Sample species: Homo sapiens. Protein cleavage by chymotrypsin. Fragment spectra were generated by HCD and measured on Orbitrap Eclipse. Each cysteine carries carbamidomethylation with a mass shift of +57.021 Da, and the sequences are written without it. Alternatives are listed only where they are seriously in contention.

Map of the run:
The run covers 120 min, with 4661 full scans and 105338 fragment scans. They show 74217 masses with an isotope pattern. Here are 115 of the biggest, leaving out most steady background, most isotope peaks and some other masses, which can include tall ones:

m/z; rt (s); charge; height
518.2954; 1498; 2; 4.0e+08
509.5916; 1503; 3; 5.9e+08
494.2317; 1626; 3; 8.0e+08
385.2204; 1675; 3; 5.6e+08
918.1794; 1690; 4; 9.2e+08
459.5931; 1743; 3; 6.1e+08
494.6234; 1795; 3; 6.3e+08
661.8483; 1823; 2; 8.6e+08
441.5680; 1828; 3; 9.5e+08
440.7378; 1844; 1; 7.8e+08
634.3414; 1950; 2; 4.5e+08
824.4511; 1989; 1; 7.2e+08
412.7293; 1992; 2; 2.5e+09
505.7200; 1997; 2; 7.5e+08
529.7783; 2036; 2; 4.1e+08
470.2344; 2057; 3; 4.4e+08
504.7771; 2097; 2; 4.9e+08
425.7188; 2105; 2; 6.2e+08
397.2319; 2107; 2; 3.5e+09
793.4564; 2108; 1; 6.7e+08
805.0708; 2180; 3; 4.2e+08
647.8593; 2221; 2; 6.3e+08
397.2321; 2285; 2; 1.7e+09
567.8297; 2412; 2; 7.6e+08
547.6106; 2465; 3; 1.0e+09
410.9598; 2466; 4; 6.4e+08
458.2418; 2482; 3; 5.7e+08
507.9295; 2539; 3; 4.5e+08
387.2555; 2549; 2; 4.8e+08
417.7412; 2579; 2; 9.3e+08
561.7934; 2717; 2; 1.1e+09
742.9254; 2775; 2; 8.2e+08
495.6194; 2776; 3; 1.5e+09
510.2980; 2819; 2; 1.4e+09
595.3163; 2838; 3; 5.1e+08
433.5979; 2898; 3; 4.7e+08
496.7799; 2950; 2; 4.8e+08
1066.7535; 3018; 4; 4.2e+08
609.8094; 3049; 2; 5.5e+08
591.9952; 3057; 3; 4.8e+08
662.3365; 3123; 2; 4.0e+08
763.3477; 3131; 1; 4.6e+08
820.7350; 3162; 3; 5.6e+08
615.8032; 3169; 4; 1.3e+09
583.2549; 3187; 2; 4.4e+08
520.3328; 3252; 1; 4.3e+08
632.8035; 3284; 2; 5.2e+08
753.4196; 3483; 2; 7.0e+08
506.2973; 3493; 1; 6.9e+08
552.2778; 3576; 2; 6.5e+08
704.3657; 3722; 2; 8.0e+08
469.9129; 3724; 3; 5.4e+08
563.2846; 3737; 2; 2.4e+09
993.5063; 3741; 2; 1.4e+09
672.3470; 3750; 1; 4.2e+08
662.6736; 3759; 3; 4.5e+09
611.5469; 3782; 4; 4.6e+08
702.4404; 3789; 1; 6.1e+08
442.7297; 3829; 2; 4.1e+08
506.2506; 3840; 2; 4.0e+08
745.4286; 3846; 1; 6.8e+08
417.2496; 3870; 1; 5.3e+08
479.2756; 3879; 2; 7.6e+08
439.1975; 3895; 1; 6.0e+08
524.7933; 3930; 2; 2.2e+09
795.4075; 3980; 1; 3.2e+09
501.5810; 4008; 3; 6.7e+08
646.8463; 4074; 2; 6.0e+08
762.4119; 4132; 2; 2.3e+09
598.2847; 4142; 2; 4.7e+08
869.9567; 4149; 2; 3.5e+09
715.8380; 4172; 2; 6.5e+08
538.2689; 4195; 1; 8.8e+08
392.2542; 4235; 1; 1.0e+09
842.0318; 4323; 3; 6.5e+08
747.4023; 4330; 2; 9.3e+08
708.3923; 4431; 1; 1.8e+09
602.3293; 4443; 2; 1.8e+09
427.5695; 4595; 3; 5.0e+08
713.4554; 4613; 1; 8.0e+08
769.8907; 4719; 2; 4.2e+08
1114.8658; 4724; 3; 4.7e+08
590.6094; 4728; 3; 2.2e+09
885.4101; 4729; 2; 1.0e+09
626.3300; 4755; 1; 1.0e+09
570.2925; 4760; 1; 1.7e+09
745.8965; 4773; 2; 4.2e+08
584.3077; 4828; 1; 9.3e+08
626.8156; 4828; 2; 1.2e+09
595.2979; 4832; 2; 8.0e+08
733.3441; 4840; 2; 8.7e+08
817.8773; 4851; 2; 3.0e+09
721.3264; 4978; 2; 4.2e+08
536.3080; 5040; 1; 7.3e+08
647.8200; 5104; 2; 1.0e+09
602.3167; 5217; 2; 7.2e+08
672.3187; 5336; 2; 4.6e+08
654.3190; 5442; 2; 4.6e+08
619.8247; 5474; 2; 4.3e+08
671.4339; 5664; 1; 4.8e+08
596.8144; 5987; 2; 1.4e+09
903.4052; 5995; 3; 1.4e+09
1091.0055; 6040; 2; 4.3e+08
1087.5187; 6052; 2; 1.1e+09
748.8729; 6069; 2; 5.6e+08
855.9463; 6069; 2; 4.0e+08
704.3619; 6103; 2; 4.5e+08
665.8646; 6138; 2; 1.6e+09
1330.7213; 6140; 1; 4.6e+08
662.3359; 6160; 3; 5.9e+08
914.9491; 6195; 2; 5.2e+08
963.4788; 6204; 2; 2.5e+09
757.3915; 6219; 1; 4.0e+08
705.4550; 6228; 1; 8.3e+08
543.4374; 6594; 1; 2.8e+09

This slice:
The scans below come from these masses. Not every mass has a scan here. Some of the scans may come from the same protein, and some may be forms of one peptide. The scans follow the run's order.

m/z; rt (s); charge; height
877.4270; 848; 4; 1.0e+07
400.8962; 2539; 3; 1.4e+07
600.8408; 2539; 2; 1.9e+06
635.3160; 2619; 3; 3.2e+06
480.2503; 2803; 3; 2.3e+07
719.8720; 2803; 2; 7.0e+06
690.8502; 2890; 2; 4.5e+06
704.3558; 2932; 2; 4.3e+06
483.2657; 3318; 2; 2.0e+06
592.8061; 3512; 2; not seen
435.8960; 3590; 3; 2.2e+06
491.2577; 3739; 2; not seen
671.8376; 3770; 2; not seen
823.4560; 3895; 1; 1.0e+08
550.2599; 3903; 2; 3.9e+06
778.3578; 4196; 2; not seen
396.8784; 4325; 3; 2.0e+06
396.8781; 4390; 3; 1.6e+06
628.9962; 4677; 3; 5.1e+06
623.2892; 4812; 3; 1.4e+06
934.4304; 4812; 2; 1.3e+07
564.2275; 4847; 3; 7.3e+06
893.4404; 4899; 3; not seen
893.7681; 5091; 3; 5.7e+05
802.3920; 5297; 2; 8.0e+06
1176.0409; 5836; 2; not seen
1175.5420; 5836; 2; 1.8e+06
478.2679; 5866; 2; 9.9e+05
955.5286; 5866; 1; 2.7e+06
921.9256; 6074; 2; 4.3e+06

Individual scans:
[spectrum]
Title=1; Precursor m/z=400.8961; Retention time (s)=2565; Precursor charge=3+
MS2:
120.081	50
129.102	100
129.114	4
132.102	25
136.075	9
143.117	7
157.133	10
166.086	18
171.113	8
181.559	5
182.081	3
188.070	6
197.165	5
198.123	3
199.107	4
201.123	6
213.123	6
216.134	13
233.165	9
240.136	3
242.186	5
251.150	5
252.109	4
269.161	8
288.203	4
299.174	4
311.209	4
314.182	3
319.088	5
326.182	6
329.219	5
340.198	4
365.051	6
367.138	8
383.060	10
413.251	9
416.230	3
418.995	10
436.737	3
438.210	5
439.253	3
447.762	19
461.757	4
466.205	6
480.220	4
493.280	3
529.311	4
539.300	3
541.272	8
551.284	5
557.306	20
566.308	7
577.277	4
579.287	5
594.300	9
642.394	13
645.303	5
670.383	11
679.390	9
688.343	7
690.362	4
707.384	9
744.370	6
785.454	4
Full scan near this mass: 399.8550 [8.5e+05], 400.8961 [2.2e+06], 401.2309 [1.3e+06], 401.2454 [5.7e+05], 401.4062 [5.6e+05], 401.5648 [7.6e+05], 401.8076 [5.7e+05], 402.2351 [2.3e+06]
Annotated peaks: {"y1 +F": 166.086, "y3 +HL": 416.230, "y5 +DN": 645.303, "y6 +V": 744.370, "y7^2+ +K": 436.737, "y8^2+ +I": 493.280, "b2 +SK": 216.134, "b3 +I": 329.219, "b7": 785.454, "b8^2+ +H": 461.757, "b2-H2O": 198.123, "b2-NH3": 199.107, "b3-H2O": 311.209, "internal DNH": 367.138, "internal VDNH": 466.205, "internal DNHL": 480.220, "immonium F": 120.081}
Interpretation: SKIKVDNHLF, probability 99%
From: Phosphatidylinositol 5-phosphate 4-kinase type-2 beta (PIP4K2B, P78356) (or a close relative)

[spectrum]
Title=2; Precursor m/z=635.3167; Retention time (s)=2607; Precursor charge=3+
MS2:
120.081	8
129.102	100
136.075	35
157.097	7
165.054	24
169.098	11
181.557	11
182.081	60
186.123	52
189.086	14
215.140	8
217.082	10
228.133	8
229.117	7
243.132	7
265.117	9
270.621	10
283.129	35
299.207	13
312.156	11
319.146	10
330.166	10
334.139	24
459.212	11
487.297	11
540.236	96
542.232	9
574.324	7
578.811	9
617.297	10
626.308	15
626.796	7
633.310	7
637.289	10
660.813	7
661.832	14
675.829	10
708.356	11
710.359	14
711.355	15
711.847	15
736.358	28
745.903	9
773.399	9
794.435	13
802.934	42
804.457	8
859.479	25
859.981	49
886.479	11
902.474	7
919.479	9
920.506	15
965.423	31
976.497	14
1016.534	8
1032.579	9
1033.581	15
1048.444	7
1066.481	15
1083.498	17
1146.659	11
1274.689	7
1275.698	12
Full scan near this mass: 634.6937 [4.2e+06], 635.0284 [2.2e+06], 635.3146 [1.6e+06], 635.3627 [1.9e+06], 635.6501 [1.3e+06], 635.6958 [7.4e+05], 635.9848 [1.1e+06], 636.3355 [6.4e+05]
Annotated peaks: {"y1 +Y": 182.081, "y2 +T": 283.129, "y7": 710.359, "b4": 540.236, "b4^2+": 270.621, "b5 +P": 637.289, "b5^2+": 319.146, "b6 +V": 736.358, "b8 +ND": 965.423, "b9 +T": 1066.481, "b11^2+ +KG": 626.308, "b12^2+ +V": 675.829, "b13^2+ +A": 711.355, "y2-H2O": 265.117, "b9-H2O": 1048.444, "b11-H2O^2+": 617.297, "internal GVA": 228.133, "internal DPV": 312.156, "immonium Y": 136.075}
Interpretation: RHMDPVNDTKGVAISTY, probability 99%
From: Rho GTPase-activating protein 39 (ARHGAP39, Q9C0H5)

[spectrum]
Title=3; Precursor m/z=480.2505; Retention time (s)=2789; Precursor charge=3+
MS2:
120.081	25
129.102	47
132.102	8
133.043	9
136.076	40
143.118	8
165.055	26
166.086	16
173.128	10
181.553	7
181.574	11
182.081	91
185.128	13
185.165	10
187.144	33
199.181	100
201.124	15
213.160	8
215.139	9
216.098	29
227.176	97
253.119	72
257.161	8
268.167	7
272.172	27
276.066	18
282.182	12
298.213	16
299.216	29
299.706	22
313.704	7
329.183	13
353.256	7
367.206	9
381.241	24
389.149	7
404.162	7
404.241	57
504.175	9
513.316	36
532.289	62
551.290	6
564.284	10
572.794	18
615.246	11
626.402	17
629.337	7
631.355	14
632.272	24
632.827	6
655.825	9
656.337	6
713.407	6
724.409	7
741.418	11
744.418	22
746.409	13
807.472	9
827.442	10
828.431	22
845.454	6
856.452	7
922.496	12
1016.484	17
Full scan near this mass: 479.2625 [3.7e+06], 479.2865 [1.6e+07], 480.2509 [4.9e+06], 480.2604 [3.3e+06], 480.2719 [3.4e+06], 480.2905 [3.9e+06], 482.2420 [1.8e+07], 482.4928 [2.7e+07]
Annotated peaks: {"y1 +Y": 182.081, "y6": 807.472, "y6^2+": 404.241, "y7 +D": 922.496, "y10^2+ +CDI": 655.825, "b3 +KCD": 404.162, "b5 +ID": 632.272, "b9^2+": 572.794, "b10^2+ +L": 629.337, "b5-NH3": 615.246, "b9-NH3^2+": 564.284, "internal CDI": 389.149, "internal CDID": 504.175, "internal DIRK": 513.316, "immonium C(cam)": 133.043, "immonium Y": 136.076}
Interpretation: KCDIDIRKDLY, probability 99%
From: Actin, alpha skeletal muscle (ACTA1, P68133) (or a close relative)

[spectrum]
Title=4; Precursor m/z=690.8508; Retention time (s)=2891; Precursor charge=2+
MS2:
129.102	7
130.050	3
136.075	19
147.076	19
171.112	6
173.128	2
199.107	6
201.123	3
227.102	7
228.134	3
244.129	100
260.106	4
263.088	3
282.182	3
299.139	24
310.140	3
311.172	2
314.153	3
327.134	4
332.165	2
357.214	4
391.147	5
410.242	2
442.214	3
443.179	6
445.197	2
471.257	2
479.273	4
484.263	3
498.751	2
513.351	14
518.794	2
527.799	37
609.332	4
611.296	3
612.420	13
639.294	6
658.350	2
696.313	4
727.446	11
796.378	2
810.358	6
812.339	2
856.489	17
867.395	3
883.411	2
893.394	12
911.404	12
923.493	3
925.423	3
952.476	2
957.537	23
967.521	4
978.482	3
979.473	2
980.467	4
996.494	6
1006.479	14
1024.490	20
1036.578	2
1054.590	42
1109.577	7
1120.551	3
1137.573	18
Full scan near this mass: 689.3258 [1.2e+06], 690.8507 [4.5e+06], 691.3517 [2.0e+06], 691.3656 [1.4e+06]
Annotated peaks: {"y1 +Q": 147.076, "y2 +P": 244.129, "y3 +L": 357.214, "b5": 639.294, "b6 +G": 696.313, "b7 +N": 810.358, "b8 +T": 911.404, "b9 +L": 1024.490, "b10 +L": 1137.573, "y1-NH3": 130.050, "y2-NH3": 227.102, "b8-H2O": 893.394, "b9-H2O": 1006.479, "b10-NH3": 1120.551, "a5": 611.296, "a8": 883.411, "a9": 996.494, "a10": 1109.577}
Interpretation: IVECHGNTLLPQ, probability 98%
From: Phosphatidylinositol 5-phosphate 4-kinase type-2 beta (PIP4K2B, P78356)

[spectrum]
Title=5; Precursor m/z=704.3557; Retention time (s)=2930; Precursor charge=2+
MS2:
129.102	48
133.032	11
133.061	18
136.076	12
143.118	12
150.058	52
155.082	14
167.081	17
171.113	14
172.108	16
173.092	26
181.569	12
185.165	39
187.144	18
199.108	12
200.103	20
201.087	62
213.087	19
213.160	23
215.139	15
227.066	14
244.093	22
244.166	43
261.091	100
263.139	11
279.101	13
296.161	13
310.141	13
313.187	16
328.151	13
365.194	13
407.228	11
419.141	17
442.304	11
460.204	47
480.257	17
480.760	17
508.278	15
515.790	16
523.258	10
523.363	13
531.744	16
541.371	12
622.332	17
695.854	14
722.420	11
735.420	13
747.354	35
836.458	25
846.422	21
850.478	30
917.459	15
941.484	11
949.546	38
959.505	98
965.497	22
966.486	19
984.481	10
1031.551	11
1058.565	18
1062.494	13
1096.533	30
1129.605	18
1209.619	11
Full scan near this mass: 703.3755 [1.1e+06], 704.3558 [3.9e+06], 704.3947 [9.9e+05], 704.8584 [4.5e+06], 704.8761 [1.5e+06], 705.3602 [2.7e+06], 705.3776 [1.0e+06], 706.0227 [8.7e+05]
Annotated peaks: {"y1 +M": 150.058, "y2 +E": 279.101, "b2 +VI": 213.160, "b4 +KT": 442.304, "b5 +V": 541.371, "b9": 959.505, "b9^2+": 480.257, "b10 +V": 1058.565, "b11 +A": 1129.605, "y2-H2O": 261.091, "b5-H2O": 523.363, "a2": 185.165, "internal SSED": 419.141, "b9^2+ isotope": 480.760}
Interpretation: VIKTVSSEDVAEM, probability 99%
From: Phosphatidylinositol 5-phosphate 4-kinase type-2 beta (PIP4K2B, P78356)

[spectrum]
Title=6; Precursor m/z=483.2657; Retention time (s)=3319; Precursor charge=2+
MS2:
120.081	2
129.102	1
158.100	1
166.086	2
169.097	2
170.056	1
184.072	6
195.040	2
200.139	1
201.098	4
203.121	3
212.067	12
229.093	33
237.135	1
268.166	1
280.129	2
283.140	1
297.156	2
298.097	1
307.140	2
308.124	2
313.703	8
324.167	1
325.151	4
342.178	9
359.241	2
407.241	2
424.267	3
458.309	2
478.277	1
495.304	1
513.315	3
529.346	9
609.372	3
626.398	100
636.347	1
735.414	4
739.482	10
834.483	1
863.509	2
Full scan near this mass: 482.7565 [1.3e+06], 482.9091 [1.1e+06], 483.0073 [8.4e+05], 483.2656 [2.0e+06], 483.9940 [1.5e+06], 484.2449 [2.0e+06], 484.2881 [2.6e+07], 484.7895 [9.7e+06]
Annotated peaks: {"y1 +F": 166.086, "y5": 636.347, "y6 +V": 735.414, "y7 +V": 834.483, "a2": 203.121, "immonium F": 120.081}
Interpretation: MVVTRNVF, probability 90%
From: Phosphatidylinositol 5-phosphate 4-kinase type-2 beta (PIP4K2B, P78356)

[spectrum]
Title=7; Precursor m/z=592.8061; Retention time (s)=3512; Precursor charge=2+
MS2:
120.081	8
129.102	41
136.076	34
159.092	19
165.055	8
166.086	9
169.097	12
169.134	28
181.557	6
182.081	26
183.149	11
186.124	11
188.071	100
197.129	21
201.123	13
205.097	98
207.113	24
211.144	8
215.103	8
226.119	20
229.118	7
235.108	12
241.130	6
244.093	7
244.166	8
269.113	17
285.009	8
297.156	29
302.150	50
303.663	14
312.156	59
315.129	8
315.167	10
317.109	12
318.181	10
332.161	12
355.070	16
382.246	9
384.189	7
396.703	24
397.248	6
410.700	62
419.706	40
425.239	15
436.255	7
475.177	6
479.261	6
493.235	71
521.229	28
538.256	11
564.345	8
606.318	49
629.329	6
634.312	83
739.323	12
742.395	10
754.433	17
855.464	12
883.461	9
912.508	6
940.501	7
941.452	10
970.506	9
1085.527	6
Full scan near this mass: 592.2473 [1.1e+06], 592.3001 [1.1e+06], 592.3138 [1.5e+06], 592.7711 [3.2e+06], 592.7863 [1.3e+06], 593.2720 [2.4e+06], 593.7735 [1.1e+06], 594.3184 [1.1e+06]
Annotated peaks: {"y1 +W": 205.097, "y2 +P": 302.150, "y6": 742.395, "y8 +EV": 970.506, "y9 +D": 1085.527, "b2 +VD": 215.103, "b8": 883.461, "a8": 855.464, "immonium W": 159.092}
Interpretation: VDEVVRNAPW, probability 99%
From: Choline-phosphate cytidylyltransferase A (PCYT1A, P49585)

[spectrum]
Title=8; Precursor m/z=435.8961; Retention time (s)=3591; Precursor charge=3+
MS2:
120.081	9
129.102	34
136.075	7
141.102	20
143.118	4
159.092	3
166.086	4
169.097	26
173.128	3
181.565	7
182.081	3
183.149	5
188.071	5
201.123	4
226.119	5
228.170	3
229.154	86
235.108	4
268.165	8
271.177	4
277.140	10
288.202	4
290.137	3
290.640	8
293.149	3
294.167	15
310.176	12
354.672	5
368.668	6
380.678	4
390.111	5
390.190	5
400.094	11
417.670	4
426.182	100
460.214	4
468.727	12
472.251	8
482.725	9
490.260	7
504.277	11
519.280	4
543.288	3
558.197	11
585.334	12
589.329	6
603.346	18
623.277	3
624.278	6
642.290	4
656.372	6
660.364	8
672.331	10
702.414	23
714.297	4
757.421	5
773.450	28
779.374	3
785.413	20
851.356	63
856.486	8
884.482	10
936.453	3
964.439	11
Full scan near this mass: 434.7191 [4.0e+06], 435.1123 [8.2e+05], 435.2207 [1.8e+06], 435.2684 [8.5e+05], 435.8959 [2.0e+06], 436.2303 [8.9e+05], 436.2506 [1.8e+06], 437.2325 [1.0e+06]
Annotated peaks: {"y2 +PL": 229.154, "b2 +HR": 294.167, "b4 +PQ": 519.280, "b6^2+ +GC": 368.668, "b7 +D": 851.356, "b7^2+": 426.182, "b8 +I": 964.439, "b8^2+": 482.725, "b2-NH3": 277.140, "b7-NH3^2+": 417.670, "internal PQ": 226.119, "internal PQGCD": 558.197}
Interpretation: HRPQGCDIIPL, probability 99%
From: Rho GTPase-activating protein 39 (ARHGAP39, Q9C0H5)

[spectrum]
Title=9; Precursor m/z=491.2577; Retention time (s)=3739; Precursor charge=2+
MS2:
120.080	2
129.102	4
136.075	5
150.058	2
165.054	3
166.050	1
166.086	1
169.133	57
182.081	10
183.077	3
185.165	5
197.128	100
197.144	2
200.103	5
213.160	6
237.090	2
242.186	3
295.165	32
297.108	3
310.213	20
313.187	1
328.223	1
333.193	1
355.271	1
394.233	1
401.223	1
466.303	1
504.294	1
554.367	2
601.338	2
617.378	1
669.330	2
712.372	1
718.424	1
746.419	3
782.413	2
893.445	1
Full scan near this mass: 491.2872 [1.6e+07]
Annotated peaks: {"y1 +Y": 182.081, "y2 +D": 297.108, "y5 +KIM": 669.330, "y6 +L": 782.413, "b2 +AQ": 200.103, "b3 +L": 313.187, "b5 +KI": 554.367, "y7-NH3": 893.445, "b2-NH3": 183.077, "immonium Y": 136.075}
Interpretation: AQLKIMDY, probability 55% / AQLKLMDY, probability 35%
Leucine and isoleucine cannot be told apart here.
From: Phosphatidylinositol 5-phosphate 4-kinase type-2 beta (PIP4K2B, P78356) (or a close relative)

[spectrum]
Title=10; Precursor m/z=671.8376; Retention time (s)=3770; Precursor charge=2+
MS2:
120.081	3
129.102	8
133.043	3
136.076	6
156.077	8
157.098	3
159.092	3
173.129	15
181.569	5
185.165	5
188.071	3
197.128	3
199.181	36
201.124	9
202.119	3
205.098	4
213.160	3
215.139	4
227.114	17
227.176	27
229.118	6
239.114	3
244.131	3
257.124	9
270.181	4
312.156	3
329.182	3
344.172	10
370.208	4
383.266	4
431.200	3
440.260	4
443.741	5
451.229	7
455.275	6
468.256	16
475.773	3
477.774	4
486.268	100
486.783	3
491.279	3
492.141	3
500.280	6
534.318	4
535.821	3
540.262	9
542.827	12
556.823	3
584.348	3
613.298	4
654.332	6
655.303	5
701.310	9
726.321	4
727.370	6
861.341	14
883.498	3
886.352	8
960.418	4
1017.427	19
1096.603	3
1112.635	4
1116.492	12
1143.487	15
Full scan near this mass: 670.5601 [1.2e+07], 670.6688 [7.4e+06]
Annotated peaks: {"y1 +H": 156.077, "y2 +T": 257.124, "y3 +L": 370.208, "y6 +SDE": 701.310, "y7 +C": 861.341, "y8 +V": 960.418, "y9 +G": 1017.427, "y10 +V": 1116.492, "b2 +LI": 227.176, "b4 +VG": 383.266, "y2-H2O": 239.114, "a2": 199.181, "internal IVG": 270.181, "internal CSDE": 492.141, "immonium C(cam)": 133.043}
Interpretation: LIVGVCSDELTH, probability 99%
From: Choline-phosphate cytidylyltransferase A (PCYT1A, P49585)

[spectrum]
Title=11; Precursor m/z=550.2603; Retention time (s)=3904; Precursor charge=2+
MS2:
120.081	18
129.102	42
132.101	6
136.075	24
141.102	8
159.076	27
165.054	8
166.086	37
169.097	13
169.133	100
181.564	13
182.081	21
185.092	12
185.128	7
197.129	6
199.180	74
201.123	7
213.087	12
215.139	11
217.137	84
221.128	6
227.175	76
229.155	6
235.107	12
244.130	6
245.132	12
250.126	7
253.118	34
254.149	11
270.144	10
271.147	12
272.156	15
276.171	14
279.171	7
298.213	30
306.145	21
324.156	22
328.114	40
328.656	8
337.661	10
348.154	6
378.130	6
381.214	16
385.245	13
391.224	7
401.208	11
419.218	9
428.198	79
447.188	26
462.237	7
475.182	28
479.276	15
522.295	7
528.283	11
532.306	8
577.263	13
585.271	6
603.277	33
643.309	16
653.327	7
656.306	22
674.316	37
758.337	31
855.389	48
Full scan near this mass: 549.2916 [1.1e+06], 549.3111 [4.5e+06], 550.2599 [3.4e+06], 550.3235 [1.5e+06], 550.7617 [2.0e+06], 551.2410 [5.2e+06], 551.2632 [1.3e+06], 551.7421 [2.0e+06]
Annotated peaks: {"y1 +Y": 182.081, "y2 +A": 253.118, "y3 +K": 381.214, "y4 +F": 528.283, "y5 +D": 643.309, "y6 +D": 758.337, "y7 +P": 855.389, "y7^2+": 428.198, "b2 +LM": 245.132, "y2-H2O": 235.107, "a2": 217.137, "internal PDD": 328.114, "internal DDF": 378.130, "internal DFKA": 462.237, "internal PDDF": 475.182, "internal PDDFK": 603.277, "internal PDDFKA": 674.316, "immonium F": 120.081, "immonium Y": 136.075}
Interpretation: LMPDDFKAY, probability 99%
From: Phosphatidylinositol 5-phosphate 4-kinase type-2 beta (PIP4K2B, P78356) (or a close relative)

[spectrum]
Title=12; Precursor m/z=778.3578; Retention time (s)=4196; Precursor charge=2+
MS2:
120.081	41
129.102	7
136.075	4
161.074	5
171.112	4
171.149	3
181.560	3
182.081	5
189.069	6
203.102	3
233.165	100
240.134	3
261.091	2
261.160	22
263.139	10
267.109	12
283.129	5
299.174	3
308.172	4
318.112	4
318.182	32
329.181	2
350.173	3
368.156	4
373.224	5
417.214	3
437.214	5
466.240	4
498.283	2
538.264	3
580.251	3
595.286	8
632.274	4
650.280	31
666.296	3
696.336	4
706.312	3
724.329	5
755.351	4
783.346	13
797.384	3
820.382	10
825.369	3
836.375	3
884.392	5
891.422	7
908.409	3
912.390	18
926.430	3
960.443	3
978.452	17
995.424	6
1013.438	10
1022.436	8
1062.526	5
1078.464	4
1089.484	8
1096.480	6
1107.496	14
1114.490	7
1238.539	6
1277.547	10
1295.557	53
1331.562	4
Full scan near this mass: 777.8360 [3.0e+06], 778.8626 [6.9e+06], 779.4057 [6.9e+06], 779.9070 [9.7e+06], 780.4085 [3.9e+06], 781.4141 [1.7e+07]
Annotated peaks: {"y1 +Y": 182.081, "y2 +T": 283.129, "y5 +HET": 650.280, "y7 +GI": 820.382, "y8 +A": 891.422, "y9 +S": 978.452, "y10 +E": 1107.496, "y11 +M": 1238.539, "y12 +G": 1295.557, "b2 +FI": 261.160, "b3 +G": 318.182, "y5-H2O": 632.274, "y8-H2O^2+": 437.214, "y9-H2O": 960.443, "y10-H2O": 1089.484, "y12-H2O": 1277.547, "a2": 233.165, "internal GM-CO": 161.074, "internal IG": 171.112, "internal GM": 189.069, "internal TT": 203.102, "internal ME": 261.091, "internal HE": 267.109, "internal GIH": 308.172, "internal GME": 318.112, "internal SAGI": 329.181, "internal HET": 368.156, "immonium F": 120.081, "immonium Y": 136.075}
Interpretation: FIGMESAGIHETTY, probability 99%
From: Actin, alpha skeletal muscle (ACTA1, P68133) (or a close relative)

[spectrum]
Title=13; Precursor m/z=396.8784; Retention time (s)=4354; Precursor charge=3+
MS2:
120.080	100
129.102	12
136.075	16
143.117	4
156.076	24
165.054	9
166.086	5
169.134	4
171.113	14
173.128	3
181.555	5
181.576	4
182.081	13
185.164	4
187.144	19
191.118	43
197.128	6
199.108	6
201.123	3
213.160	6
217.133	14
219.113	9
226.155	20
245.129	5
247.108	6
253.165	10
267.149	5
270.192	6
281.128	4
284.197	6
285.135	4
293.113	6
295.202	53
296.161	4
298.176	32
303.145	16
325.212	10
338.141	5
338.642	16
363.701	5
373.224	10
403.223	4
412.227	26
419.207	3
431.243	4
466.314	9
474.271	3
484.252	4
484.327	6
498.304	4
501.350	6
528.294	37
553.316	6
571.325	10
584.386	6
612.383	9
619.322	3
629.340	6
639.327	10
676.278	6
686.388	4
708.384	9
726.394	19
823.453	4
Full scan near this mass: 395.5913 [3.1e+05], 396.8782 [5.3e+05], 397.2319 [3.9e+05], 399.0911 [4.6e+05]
Annotated peaks: {"y1 +H": 156.076, "y2 +F": 303.145, "y3 +K": 431.243, "y4 +P": 528.294, "y5 +T": 629.340, "y6 +P": 726.394, "y6^2+": 363.701, "y7 +P": 823.453, "y7^2+": 412.227, "b2 +AF": 219.113, "y2-H2O": 285.135, "y6-H2O": 708.384, "y7-H2O^2+": 403.223, "a2": 191.118, "internal PT-CO": 171.113, "internal PT": 199.108, "internal FP-CO": 217.133, "internal PK": 226.155, "internal FP": 245.129, "internal PPT": 296.161, "internal PKF": 373.224, "internal TPKF": 474.271, "internal PTPKF": 571.325, "immonium F": 120.080}
Interpretation: AFFPPTPKFH, probability 99%
From: Rho GTPase-activating protein 39 (ARHGAP39, Q9C0H5)

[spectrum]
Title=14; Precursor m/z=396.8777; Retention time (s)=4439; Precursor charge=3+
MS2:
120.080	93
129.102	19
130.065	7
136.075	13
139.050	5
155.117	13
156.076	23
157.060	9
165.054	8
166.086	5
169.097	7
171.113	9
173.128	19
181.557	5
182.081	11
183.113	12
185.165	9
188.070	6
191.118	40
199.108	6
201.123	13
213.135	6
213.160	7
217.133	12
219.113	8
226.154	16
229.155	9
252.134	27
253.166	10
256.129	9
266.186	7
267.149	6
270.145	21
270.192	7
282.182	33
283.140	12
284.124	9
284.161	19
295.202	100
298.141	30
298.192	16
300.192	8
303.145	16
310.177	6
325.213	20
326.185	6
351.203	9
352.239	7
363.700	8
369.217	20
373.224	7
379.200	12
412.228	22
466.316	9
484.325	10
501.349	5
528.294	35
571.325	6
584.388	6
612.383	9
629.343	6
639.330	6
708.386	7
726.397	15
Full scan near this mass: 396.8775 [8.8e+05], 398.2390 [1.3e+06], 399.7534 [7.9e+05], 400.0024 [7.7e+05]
The same precursor as scan 13. Recurring here: scan 13's b2, y1, y2, y4, y5, y6, y6^2+ and y7^2+.
Annotated peaks: {"y1 +H": 156.076, "y2 +F": 303.145, "y4 +PK": 528.294, "y5 +T": 629.343, "y6 +P": 726.397, "y6^2+": 363.700, "y7^2+ +P": 412.228, "b2 +AF": 219.113, "y6-H2O": 708.386, "a2": 191.118, "internal PKF": 373.224, "internal PTPKF": 571.325, "immonium F": 120.080}
Interpretation: AFFPPTPKFH, probability 99%
From: Rho GTPase-activating protein 39 (ARHGAP39, Q9C0H5)

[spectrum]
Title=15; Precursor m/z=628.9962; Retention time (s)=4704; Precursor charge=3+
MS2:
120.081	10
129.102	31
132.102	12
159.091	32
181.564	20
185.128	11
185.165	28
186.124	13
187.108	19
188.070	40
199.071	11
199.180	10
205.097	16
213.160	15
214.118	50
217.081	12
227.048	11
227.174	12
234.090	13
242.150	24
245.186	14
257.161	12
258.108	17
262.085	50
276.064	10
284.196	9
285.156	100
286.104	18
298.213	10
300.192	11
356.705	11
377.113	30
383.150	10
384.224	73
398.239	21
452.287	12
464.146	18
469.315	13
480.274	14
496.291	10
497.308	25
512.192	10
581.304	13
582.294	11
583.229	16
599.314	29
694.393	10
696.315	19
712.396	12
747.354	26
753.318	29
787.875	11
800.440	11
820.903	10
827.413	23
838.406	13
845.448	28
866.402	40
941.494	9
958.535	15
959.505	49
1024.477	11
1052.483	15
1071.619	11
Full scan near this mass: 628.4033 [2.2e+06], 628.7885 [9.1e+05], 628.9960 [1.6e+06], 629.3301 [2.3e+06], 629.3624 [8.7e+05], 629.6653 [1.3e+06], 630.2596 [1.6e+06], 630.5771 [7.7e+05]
Annotated peaks: {"y1 +L": 132.102, "y2 +I": 245.186, "y4 +HN": 496.291, "y7 +AEM": 827.413, "b2 +VI": 213.160, "b9": 959.505, "b15^2+": 820.903, "y2-H2O": 227.174, "y9-NH3": 1024.477, "b9-H2O": 941.494, "a2": 185.165}
Interpretation: VIKTVSSEDVAEMHNIL, probability 90%
From: Phosphatidylinositol 5-phosphate 4-kinase type-2 beta (PIP4K2B, P78356)

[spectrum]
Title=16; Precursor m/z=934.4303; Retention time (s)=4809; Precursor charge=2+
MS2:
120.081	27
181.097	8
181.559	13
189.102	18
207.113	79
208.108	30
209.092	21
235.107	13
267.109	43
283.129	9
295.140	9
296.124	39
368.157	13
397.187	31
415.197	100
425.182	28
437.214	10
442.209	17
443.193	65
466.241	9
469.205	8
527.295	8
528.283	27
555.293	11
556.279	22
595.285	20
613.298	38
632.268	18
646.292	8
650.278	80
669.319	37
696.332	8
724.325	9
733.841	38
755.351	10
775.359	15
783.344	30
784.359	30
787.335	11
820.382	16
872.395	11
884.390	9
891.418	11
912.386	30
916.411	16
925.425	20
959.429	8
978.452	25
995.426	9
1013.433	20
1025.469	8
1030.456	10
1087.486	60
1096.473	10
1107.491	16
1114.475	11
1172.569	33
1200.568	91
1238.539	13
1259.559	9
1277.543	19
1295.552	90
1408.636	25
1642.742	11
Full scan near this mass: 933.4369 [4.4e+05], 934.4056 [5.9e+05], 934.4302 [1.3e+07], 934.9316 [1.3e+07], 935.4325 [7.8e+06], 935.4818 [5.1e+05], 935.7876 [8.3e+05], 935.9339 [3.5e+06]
Relative to scan 12, the neutral mass is about 312.14 Da heavier. Recurring here: that scan's y2, y5, y7, y8, y9, y10, y11 and y12.
Annotated peaks: {"y2 +TY": 283.129, "y5 +HET": 650.278, "y7 +GI": 820.382, "y8 +A": 891.418, "y9 +S": 978.452, "y10 +E": 1107.491, "y11 +M": 1238.539, "y12 +G": 1295.552, "y13 +I": 1408.636, "y15 +SF": 1642.742, "y5-H2O": 632.268, "y12-H2O": 1277.543, "b2-H2O": 208.108, "b2-NH3": 209.092, "b3-H2O": 295.140, "b3-NH3": 296.124, "b4-H2O": 442.209, "b4-NH3": 443.193, "b5-H2O": 555.293, "b5-NH3": 556.279, "b6-NH3": 613.298, "b8-H2O": 872.395, "b9-H2O": 959.429, "b10-H2O": 1030.456, "b11-H2O": 1087.486, "b12-H2O": 1200.568, "b13-H2O^2+": 669.319, "b14-H2O^2+": 733.841, "b15-H2O^2+": 784.359, "p-H2O^2+": 925.425, "internal SF-CO": 207.113, "internal SF": 235.107, "internal HE": 267.109, "internal HET": 368.157, "internal GIHE": 437.214, "internal HETT": 469.205, "immonium F": 120.081}
Interpretation: QPSFIGMESAGIHETTY, probability 99%
From: Actin, alpha skeletal muscle (ACTA1, P68133) (or a close relative)

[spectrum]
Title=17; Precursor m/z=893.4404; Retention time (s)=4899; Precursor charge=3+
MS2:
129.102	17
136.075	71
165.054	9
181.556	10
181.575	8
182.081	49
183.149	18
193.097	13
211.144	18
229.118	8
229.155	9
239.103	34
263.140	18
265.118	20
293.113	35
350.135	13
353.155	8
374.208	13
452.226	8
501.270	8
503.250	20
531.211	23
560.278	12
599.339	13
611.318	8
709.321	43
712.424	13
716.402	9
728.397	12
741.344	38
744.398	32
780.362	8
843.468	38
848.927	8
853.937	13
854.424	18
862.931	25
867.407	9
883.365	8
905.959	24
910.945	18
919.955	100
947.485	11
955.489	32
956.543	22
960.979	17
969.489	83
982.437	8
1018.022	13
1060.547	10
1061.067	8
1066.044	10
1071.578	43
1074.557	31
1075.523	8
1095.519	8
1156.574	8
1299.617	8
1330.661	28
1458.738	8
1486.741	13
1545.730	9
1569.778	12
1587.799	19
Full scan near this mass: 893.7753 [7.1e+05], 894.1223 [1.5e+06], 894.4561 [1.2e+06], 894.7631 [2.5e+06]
Annotated peaks: {"y1 +Y": 182.081, "y2 +G": 239.103, "y4 +YE": 531.211, "y6 +PI": 741.344, "b8": 744.398, "b9 +V": 843.468, "b10 +L": 956.543, "b11 +D": 1071.578, "b14 +SGD": 1330.661, "b16 +GV": 1486.741, "b17 +T": 1587.799, "b18^2+ +H": 862.931, "b19^2+ +N": 919.955, "b20^2+ +V": 969.489, "b21^2+ +P": 1018.022, "b22^2+ +I": 1074.557, "y3-H2O": 350.135, "b17-H2O": 1569.778, "b18-NH3^2+": 854.424, "b19-H2O^2+": 910.945, "b20-NH3^2+": 960.979, "b22-NH3^2+": 1066.044, "a8": 716.402, "internal PI-CO": 183.149, "internal PI": 211.144, "internal LD": 229.118, "internal YE-CO": 265.118, "internal YE": 293.113, "internal THN": 353.155, "internal PIY": 374.208, "internal VTHN": 452.226, "internal PIYE": 503.250, "immonium Y": 136.075}
Interpretation: ASGRTTGIVLDSGDGVTHNVPIYEGY, probability 99%
From: Actin, alpha skeletal muscle (ACTA1, P68133) (or a close relative)

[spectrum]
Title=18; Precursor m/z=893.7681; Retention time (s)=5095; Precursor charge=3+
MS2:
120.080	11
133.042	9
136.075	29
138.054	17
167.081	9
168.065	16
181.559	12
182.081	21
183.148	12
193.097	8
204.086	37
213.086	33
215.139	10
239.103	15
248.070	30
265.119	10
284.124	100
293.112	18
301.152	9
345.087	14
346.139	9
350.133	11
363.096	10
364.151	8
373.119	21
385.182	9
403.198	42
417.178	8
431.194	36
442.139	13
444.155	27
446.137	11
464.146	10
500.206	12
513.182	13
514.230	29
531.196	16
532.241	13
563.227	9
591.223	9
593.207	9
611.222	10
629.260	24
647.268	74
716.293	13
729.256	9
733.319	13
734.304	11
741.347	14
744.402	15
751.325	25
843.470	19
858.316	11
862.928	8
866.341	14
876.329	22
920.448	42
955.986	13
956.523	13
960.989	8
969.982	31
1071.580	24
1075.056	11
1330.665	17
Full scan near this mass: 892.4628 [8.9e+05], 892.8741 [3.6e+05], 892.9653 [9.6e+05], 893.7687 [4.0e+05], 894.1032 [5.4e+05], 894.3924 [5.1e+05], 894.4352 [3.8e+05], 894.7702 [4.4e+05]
Compared with scan 17, the neutral mass is about 0.98 Da heavier. Shared peaks include scan 17's b8, b9, b11, b14, b18^2+, y1, y2 and y6. Shifted by that mass, divided by the ion's charge: that scan's b19^2+ to 920.448, b20^2+ to 969.982, b22^2+ to 1075.056.
Annotated peaks: {"y1 +Y": 182.081, "y2 +G": 239.103, "y6": 741.347, "b8": 744.402, "b9 +V": 843.470, "b11 +LD": 1071.580, "b14 +SGD": 1330.665, "b18^2+": 862.928, "b19^2+ +N[Deamidated]": 920.448, "b20^2+ +V": 969.982, "b22^2+ +PI": 1075.056, "y3-H2O": 350.133, "immonium Y": 136.075}
Interpretation: ASGRTTGIVLDSGDGVTHN[Deamidated]VPIYEGY, probability 90%
From: Actin, alpha skeletal muscle (ACTA1, P68133) (or a close relative)

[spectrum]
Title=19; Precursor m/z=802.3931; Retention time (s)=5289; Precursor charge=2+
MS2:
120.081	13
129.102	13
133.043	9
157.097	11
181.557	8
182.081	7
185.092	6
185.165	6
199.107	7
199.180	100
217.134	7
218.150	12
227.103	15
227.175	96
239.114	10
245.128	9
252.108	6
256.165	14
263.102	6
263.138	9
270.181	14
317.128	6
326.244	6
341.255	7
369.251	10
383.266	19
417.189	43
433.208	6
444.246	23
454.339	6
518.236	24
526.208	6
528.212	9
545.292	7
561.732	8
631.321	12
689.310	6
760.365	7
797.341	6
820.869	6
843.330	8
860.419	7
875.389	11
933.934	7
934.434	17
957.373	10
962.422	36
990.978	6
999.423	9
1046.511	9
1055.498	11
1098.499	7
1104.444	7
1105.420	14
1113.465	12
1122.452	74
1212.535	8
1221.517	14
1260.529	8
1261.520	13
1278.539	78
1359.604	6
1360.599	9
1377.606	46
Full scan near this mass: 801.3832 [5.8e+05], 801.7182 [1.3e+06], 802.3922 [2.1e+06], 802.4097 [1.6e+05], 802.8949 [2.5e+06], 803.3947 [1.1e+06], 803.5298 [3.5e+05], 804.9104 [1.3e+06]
Against scan 10, this peptide measures about 261.11 Da heavier. The peaks in common include scan 10's b2 and b4. Shifted by that mass: that scan's y1 to 417.189 (y3 here), y2 to 518.236 (y4 here), y3 to 631.321 (y5 here), y6 to 962.422 (y8 here), y7 to 1122.452 (y9 here).
Annotated peaks: {"y3 +HNF": 417.189, "y4 +T": 518.236, "y5 +L": 631.321, "y6 +E": 760.365, "y7 +D": 875.389, "y8 +S": 962.422, "y9 +C": 1122.452, "y9^2+": 561.732, "y10 +V": 1221.517, "y11 +G": 1278.539, "y12 +V": 1377.606, "y12^2+": 689.310, "b2 +LI": 227.175, "b3 +V": 326.244, "b4 +G": 383.266, "y2-NH3": 263.102, "y9-H2O": 1104.444, "y9-NH3": 1105.420, "y11-H2O": 1260.529, "y11-NH3": 1261.520, "y12-H2O": 1359.604, "a2": 199.180, "internal VG-CO": 129.102, "internal VG": 157.097, "internal TH": 239.114, "internal HN": 252.108, "internal VGV": 256.165, "internal IVG": 270.181, "internal GVC": 317.128, "internal IVGV": 369.251, "immonium F": 120.081, "immonium C(cam)": 133.043, "y12-H2O isotope": 1360.599}
Interpretation: LIVGVCSDELTHNF, probability 99%
From: Choline-phosphate cytidylyltransferase A (PCYT1A, P49585)

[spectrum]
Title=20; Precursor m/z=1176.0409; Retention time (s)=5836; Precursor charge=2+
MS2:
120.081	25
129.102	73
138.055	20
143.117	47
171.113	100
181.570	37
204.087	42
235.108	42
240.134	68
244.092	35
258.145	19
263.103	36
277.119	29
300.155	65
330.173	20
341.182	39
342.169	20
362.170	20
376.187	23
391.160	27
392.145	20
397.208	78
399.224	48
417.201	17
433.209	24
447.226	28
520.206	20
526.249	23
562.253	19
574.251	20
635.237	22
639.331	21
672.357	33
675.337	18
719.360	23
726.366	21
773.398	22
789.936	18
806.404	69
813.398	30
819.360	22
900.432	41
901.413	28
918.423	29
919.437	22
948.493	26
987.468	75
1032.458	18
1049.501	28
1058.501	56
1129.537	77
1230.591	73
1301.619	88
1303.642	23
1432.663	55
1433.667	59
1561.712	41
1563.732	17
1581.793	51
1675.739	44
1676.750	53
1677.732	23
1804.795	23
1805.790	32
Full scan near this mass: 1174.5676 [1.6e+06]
Annotated peaks: {"y3 +KSY": 397.208, "y4 +E": 526.249, "y5 +L": 639.331, "y6 +S": 726.366, "y7 +S": 813.398, "y8 +S": 900.432, "y9 +S": 987.468, "y10 +A": 1058.501, "y11 +A": 1129.537, "y12 +T": 1230.591, "y13 +A": 1301.619, "y14 +M": 1432.663, "y15 +E": 1561.712, "y16 +N": 1675.739, "y17 +E": 1804.795, "b2 +VA": 171.113, "b4 +LD": 399.224, "b6 +FE": 675.337, "b8 +NE": 918.423, "a2": 143.117, "internal DF-CO": 235.108, "internal EK-H2O": 240.134, "internal EN": 244.092, "internal EK": 258.145, "internal DF": 263.103, "internal FE": 277.119, "internal ALD": 300.155, "internal LDF": 376.187, "internal FEN": 391.160, "internal DFE": 392.145, "internal SSLE": 417.201, "internal ALDF": 447.226, "internal FENE": 520.206, "immonium F": 120.081, "y14 isotope": 1433.667, "y16 isotope": 1676.750, "y17 isotope": 1805.790}
Interpretation: VALDFENEMATAASSSSLEKSY via the M+1 peak, probability 99%
From: Actin, alpha skeletal muscle (ACTA1, P68133) (or a close relative)

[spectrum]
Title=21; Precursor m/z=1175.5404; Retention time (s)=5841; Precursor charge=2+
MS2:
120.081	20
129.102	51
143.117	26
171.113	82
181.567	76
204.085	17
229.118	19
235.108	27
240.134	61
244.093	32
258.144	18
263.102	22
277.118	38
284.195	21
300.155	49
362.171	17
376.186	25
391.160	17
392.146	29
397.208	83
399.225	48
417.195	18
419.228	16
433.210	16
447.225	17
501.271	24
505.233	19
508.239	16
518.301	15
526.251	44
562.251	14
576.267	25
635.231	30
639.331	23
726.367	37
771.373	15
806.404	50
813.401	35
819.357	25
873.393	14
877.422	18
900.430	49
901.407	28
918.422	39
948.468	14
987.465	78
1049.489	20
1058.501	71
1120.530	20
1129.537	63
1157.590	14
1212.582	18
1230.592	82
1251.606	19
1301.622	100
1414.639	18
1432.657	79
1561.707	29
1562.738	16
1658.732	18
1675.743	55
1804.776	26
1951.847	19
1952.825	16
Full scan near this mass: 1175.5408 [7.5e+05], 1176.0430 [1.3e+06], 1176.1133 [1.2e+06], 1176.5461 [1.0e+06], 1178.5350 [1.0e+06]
Annotated peaks: {"y3 +KSY": 397.208, "y4 +E": 526.251, "y5 +L": 639.331, "y6 +S": 726.367, "y7 +S": 813.401, "y8 +S": 900.430, "y9 +S": 987.465, "y10 +A": 1058.501, "y11 +A": 1129.537, "y12 +T": 1230.592, "y13 +A": 1301.622, "y14 +M": 1432.657, "y15 +E": 1561.707, "y16 +N": 1675.743, "y17 +E": 1804.776, "y18 +F": 1951.847, "b2 +VA": 171.113, "b3 +L": 284.195, "b4 +D": 399.225, "b8": 918.422, "y4-H2O": 508.239, "y12-H2O": 1212.582, "y14-H2O": 1414.639, "y16-NH3": 1658.732, "b7-H2O": 771.373, "a2": 143.117, "internal LD": 229.118, "internal DF-CO": 235.108, "internal EK-H2O": 240.134, "internal EN": 244.093, "internal EK": 258.144, "internal DF": 263.102, "internal FE": 277.118, "internal ALD": 300.155, "internal LDF": 376.186, "internal FEN": 391.160, "internal DFE": 392.146, "internal SSLE": 417.195, "internal ALDF": 447.225, "internal LDFE": 505.233, "immonium F": 120.081}
Interpretation: VALDFENEMATAASSSSLEKSY, probability 99%
From: Actin, alpha skeletal muscle (ACTA1, P68133) (or a close relative)

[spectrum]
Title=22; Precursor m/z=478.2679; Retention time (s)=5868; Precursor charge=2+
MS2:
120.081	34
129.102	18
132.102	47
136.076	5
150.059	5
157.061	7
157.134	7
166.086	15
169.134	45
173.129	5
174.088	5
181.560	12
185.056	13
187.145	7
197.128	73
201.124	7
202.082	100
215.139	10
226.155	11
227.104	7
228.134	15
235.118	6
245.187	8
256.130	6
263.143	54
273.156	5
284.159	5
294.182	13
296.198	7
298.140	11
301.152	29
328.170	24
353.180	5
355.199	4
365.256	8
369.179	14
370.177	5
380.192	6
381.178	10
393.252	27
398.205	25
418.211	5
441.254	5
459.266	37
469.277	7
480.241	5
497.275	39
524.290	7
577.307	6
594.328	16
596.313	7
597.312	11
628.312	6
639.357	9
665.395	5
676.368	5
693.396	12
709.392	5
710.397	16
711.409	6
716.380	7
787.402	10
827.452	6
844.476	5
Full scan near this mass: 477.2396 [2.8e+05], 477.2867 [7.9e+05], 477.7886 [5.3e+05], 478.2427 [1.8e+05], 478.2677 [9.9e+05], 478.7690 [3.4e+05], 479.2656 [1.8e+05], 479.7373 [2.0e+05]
Annotated peaks: {"y1 +L": 132.102, "y2 +M": 263.143, "y4 +PV": 459.266, "b2 +SN": 202.082, "b3 +V": 301.152, "b4 +P": 398.205, "b5 +V": 497.275, "b6 +P": 594.328, "b7 +V": 693.396, "y4-H2O": 441.254, "b2-NH3": 185.056, "b4-H2O": 380.192, "b4-NH3": 381.178, "b7-NH3": 676.368, "a2": 174.088, "a3": 273.156, "a5": 469.277, "internal VP-CO": 169.134, "internal VP": 197.128, "internal PVP": 294.182, "internal VPV": 296.198, "internal PVM": 328.170, "internal VPVP": 393.252, "internal PVPVM": 524.290}
Interpretation: SNVPVPVML, probability 99%
From: Phosphatidylinositol 5-phosphate 4-kinase type-2 beta (PIP4K2B, P78356)

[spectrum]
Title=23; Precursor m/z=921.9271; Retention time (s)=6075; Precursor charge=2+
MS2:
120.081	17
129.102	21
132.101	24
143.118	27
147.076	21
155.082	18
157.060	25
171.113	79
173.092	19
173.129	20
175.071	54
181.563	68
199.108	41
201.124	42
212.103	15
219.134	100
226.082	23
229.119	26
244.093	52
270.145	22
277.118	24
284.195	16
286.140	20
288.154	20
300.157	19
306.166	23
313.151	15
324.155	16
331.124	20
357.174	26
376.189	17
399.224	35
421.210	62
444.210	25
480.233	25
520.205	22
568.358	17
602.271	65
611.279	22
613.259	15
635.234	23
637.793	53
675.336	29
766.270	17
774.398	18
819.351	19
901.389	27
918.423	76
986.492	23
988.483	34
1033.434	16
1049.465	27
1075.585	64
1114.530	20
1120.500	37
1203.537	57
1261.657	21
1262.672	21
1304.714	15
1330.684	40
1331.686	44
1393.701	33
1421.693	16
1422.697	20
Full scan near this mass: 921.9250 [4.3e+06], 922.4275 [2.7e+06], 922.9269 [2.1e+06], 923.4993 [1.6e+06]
Against scan 21, the neutral mass is about 507.23 Da lighter. Shared peaks include scan 21's b2, b3, b4 and b8. Moved by the same mass: scan 21's y5 to 132.101 (y1 here), y6 to 219.134 (y2 here), y7 to 306.166 (y3 here), y9 to 480.233 (y5 here).
Annotated peaks: {"y1 +L": 132.101, "y2 +S": 219.134, "y3 +S": 306.166, "y5 +SS": 480.233, "b2 +VA": 171.113, "b3 +L": 284.195, "b4 +D": 399.224, "b6 +FE": 675.336, "b8 +NE": 918.423, "b9 +M": 1049.465, "b10 +A": 1120.500, "y2-H2O": 201.124, "y3-H2O": 288.154, "b8-NH3": 901.389, "b11-H2O": 1203.537, "a2": 143.118, "internal ALD": 300.157, "internal LDF": 376.189, "internal FENE": 520.205, "immonium F": 120.081}
Interpretation: VALDFENEMATAASSSSL, probability 99%
From: Actin, alpha skeletal muscle (ACTA1, P68133) (or a close relative)

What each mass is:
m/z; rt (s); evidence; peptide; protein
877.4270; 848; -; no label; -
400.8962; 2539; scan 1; SKIKVDNHLF; PIP4K2B (or a close relative)
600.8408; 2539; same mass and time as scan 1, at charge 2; SKIKVDNHLF; PIP4K2B (or a close relative)
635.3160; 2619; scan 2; RHMDPVNDTKGVAISTY; ARHGAP39
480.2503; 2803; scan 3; KCDIDIRKDLY; ACTA1 (or a close relative)
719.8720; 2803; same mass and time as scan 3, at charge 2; KCDIDIRKDLY; ACTA1 (or a close relative)
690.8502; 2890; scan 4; IVECHGNTLLPQ; PIP4K2B
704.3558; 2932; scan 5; VIKTVSSEDVAEM; PIP4K2B
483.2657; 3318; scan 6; MVVTRNVF; PIP4K2B
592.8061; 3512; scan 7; VDEVVRNAPW; PCYT1A
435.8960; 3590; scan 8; HRPQGCDIIPL; ARHGAP39
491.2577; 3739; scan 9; AQLKIMDY (I or L uncertain); PIP4K2B (or a close relative)
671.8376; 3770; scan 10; LIVGVCSDELTH; PCYT1A
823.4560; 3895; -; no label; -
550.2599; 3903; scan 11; LMPDDFKAY; PIP4K2B (or a close relative)
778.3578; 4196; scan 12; FIGMESAGIHETTY; ACTA1 (or a close relative)
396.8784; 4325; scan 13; AFFPPTPKFH; ARHGAP39
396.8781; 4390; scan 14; AFFPPTPKFH; ARHGAP39
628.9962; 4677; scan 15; VIKTVSSEDVAEMHNIL; PIP4K2B
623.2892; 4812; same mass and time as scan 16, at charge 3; QPSFIGMESAGIHETTY; ACTA1 (or a close relative)
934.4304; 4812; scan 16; QPSFIGMESAGIHETTY; ACTA1 (or a close relative)
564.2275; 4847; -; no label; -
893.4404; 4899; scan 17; ASGRTTGIVLDSGDGVTHNVPIYEGY; ACTA1 (or a close relative)
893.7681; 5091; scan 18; ASGRTTGIVLDSGDGVTHN[Deamidated]VPIYEGY; ACTA1 (or a close relative)
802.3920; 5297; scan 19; LIVGVCSDELTHNF; PCYT1A
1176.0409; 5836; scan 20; VALDFENEMATAASSSSLEKSY via the M+1 peak; ACTA1 (or a close relative)
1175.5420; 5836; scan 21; VALDFENEMATAASSSSLEKSY; ACTA1 (or a close relative)
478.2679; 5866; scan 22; SNVPVPVML; PIP4K2B
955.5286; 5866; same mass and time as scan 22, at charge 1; SNVPVPVML; PIP4K2B
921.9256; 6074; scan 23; VALDFENEMATAASSSSL; ACTA1 (or a close relative)

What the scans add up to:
- Scans 1, 4, 5, 6, 9, 11, 15 and 22: 8 peptides of Phosphatidylinositol 5-phosphate 4-kinase type-2 beta (PIP4K2B, P78356). These scans cover residues 58-84, 148-164, 171-182, 198-205 and 272-279 of its 416 residues. 3 of the peptides could also come from a close relative.
- Scans 2, 8, 13 and 14: 3 peptides of Rho GTPase-activating protein 39 (ARHGAP39, Q9C0H5). These scans cover residues 93-103, 813-822 and 831-847 of its 1083 residues.
- Scans 3, 12, 16, 17, 18, 20, 21 and 23: 6 peptides of Actin, alpha skeletal muscle (ACTA1, P68133). These scans cover residues 146-171, 221-242, 265-281 and 286-296 of its 377 residues. Each could also come from a close relative.
- Scans 7, 10 and 19: 3 peptides of Choline-phosphate cytidylyltransferase A (PCYT1A, P49585). These scans cover residues 108-121 and 142-151 of its 367 residues.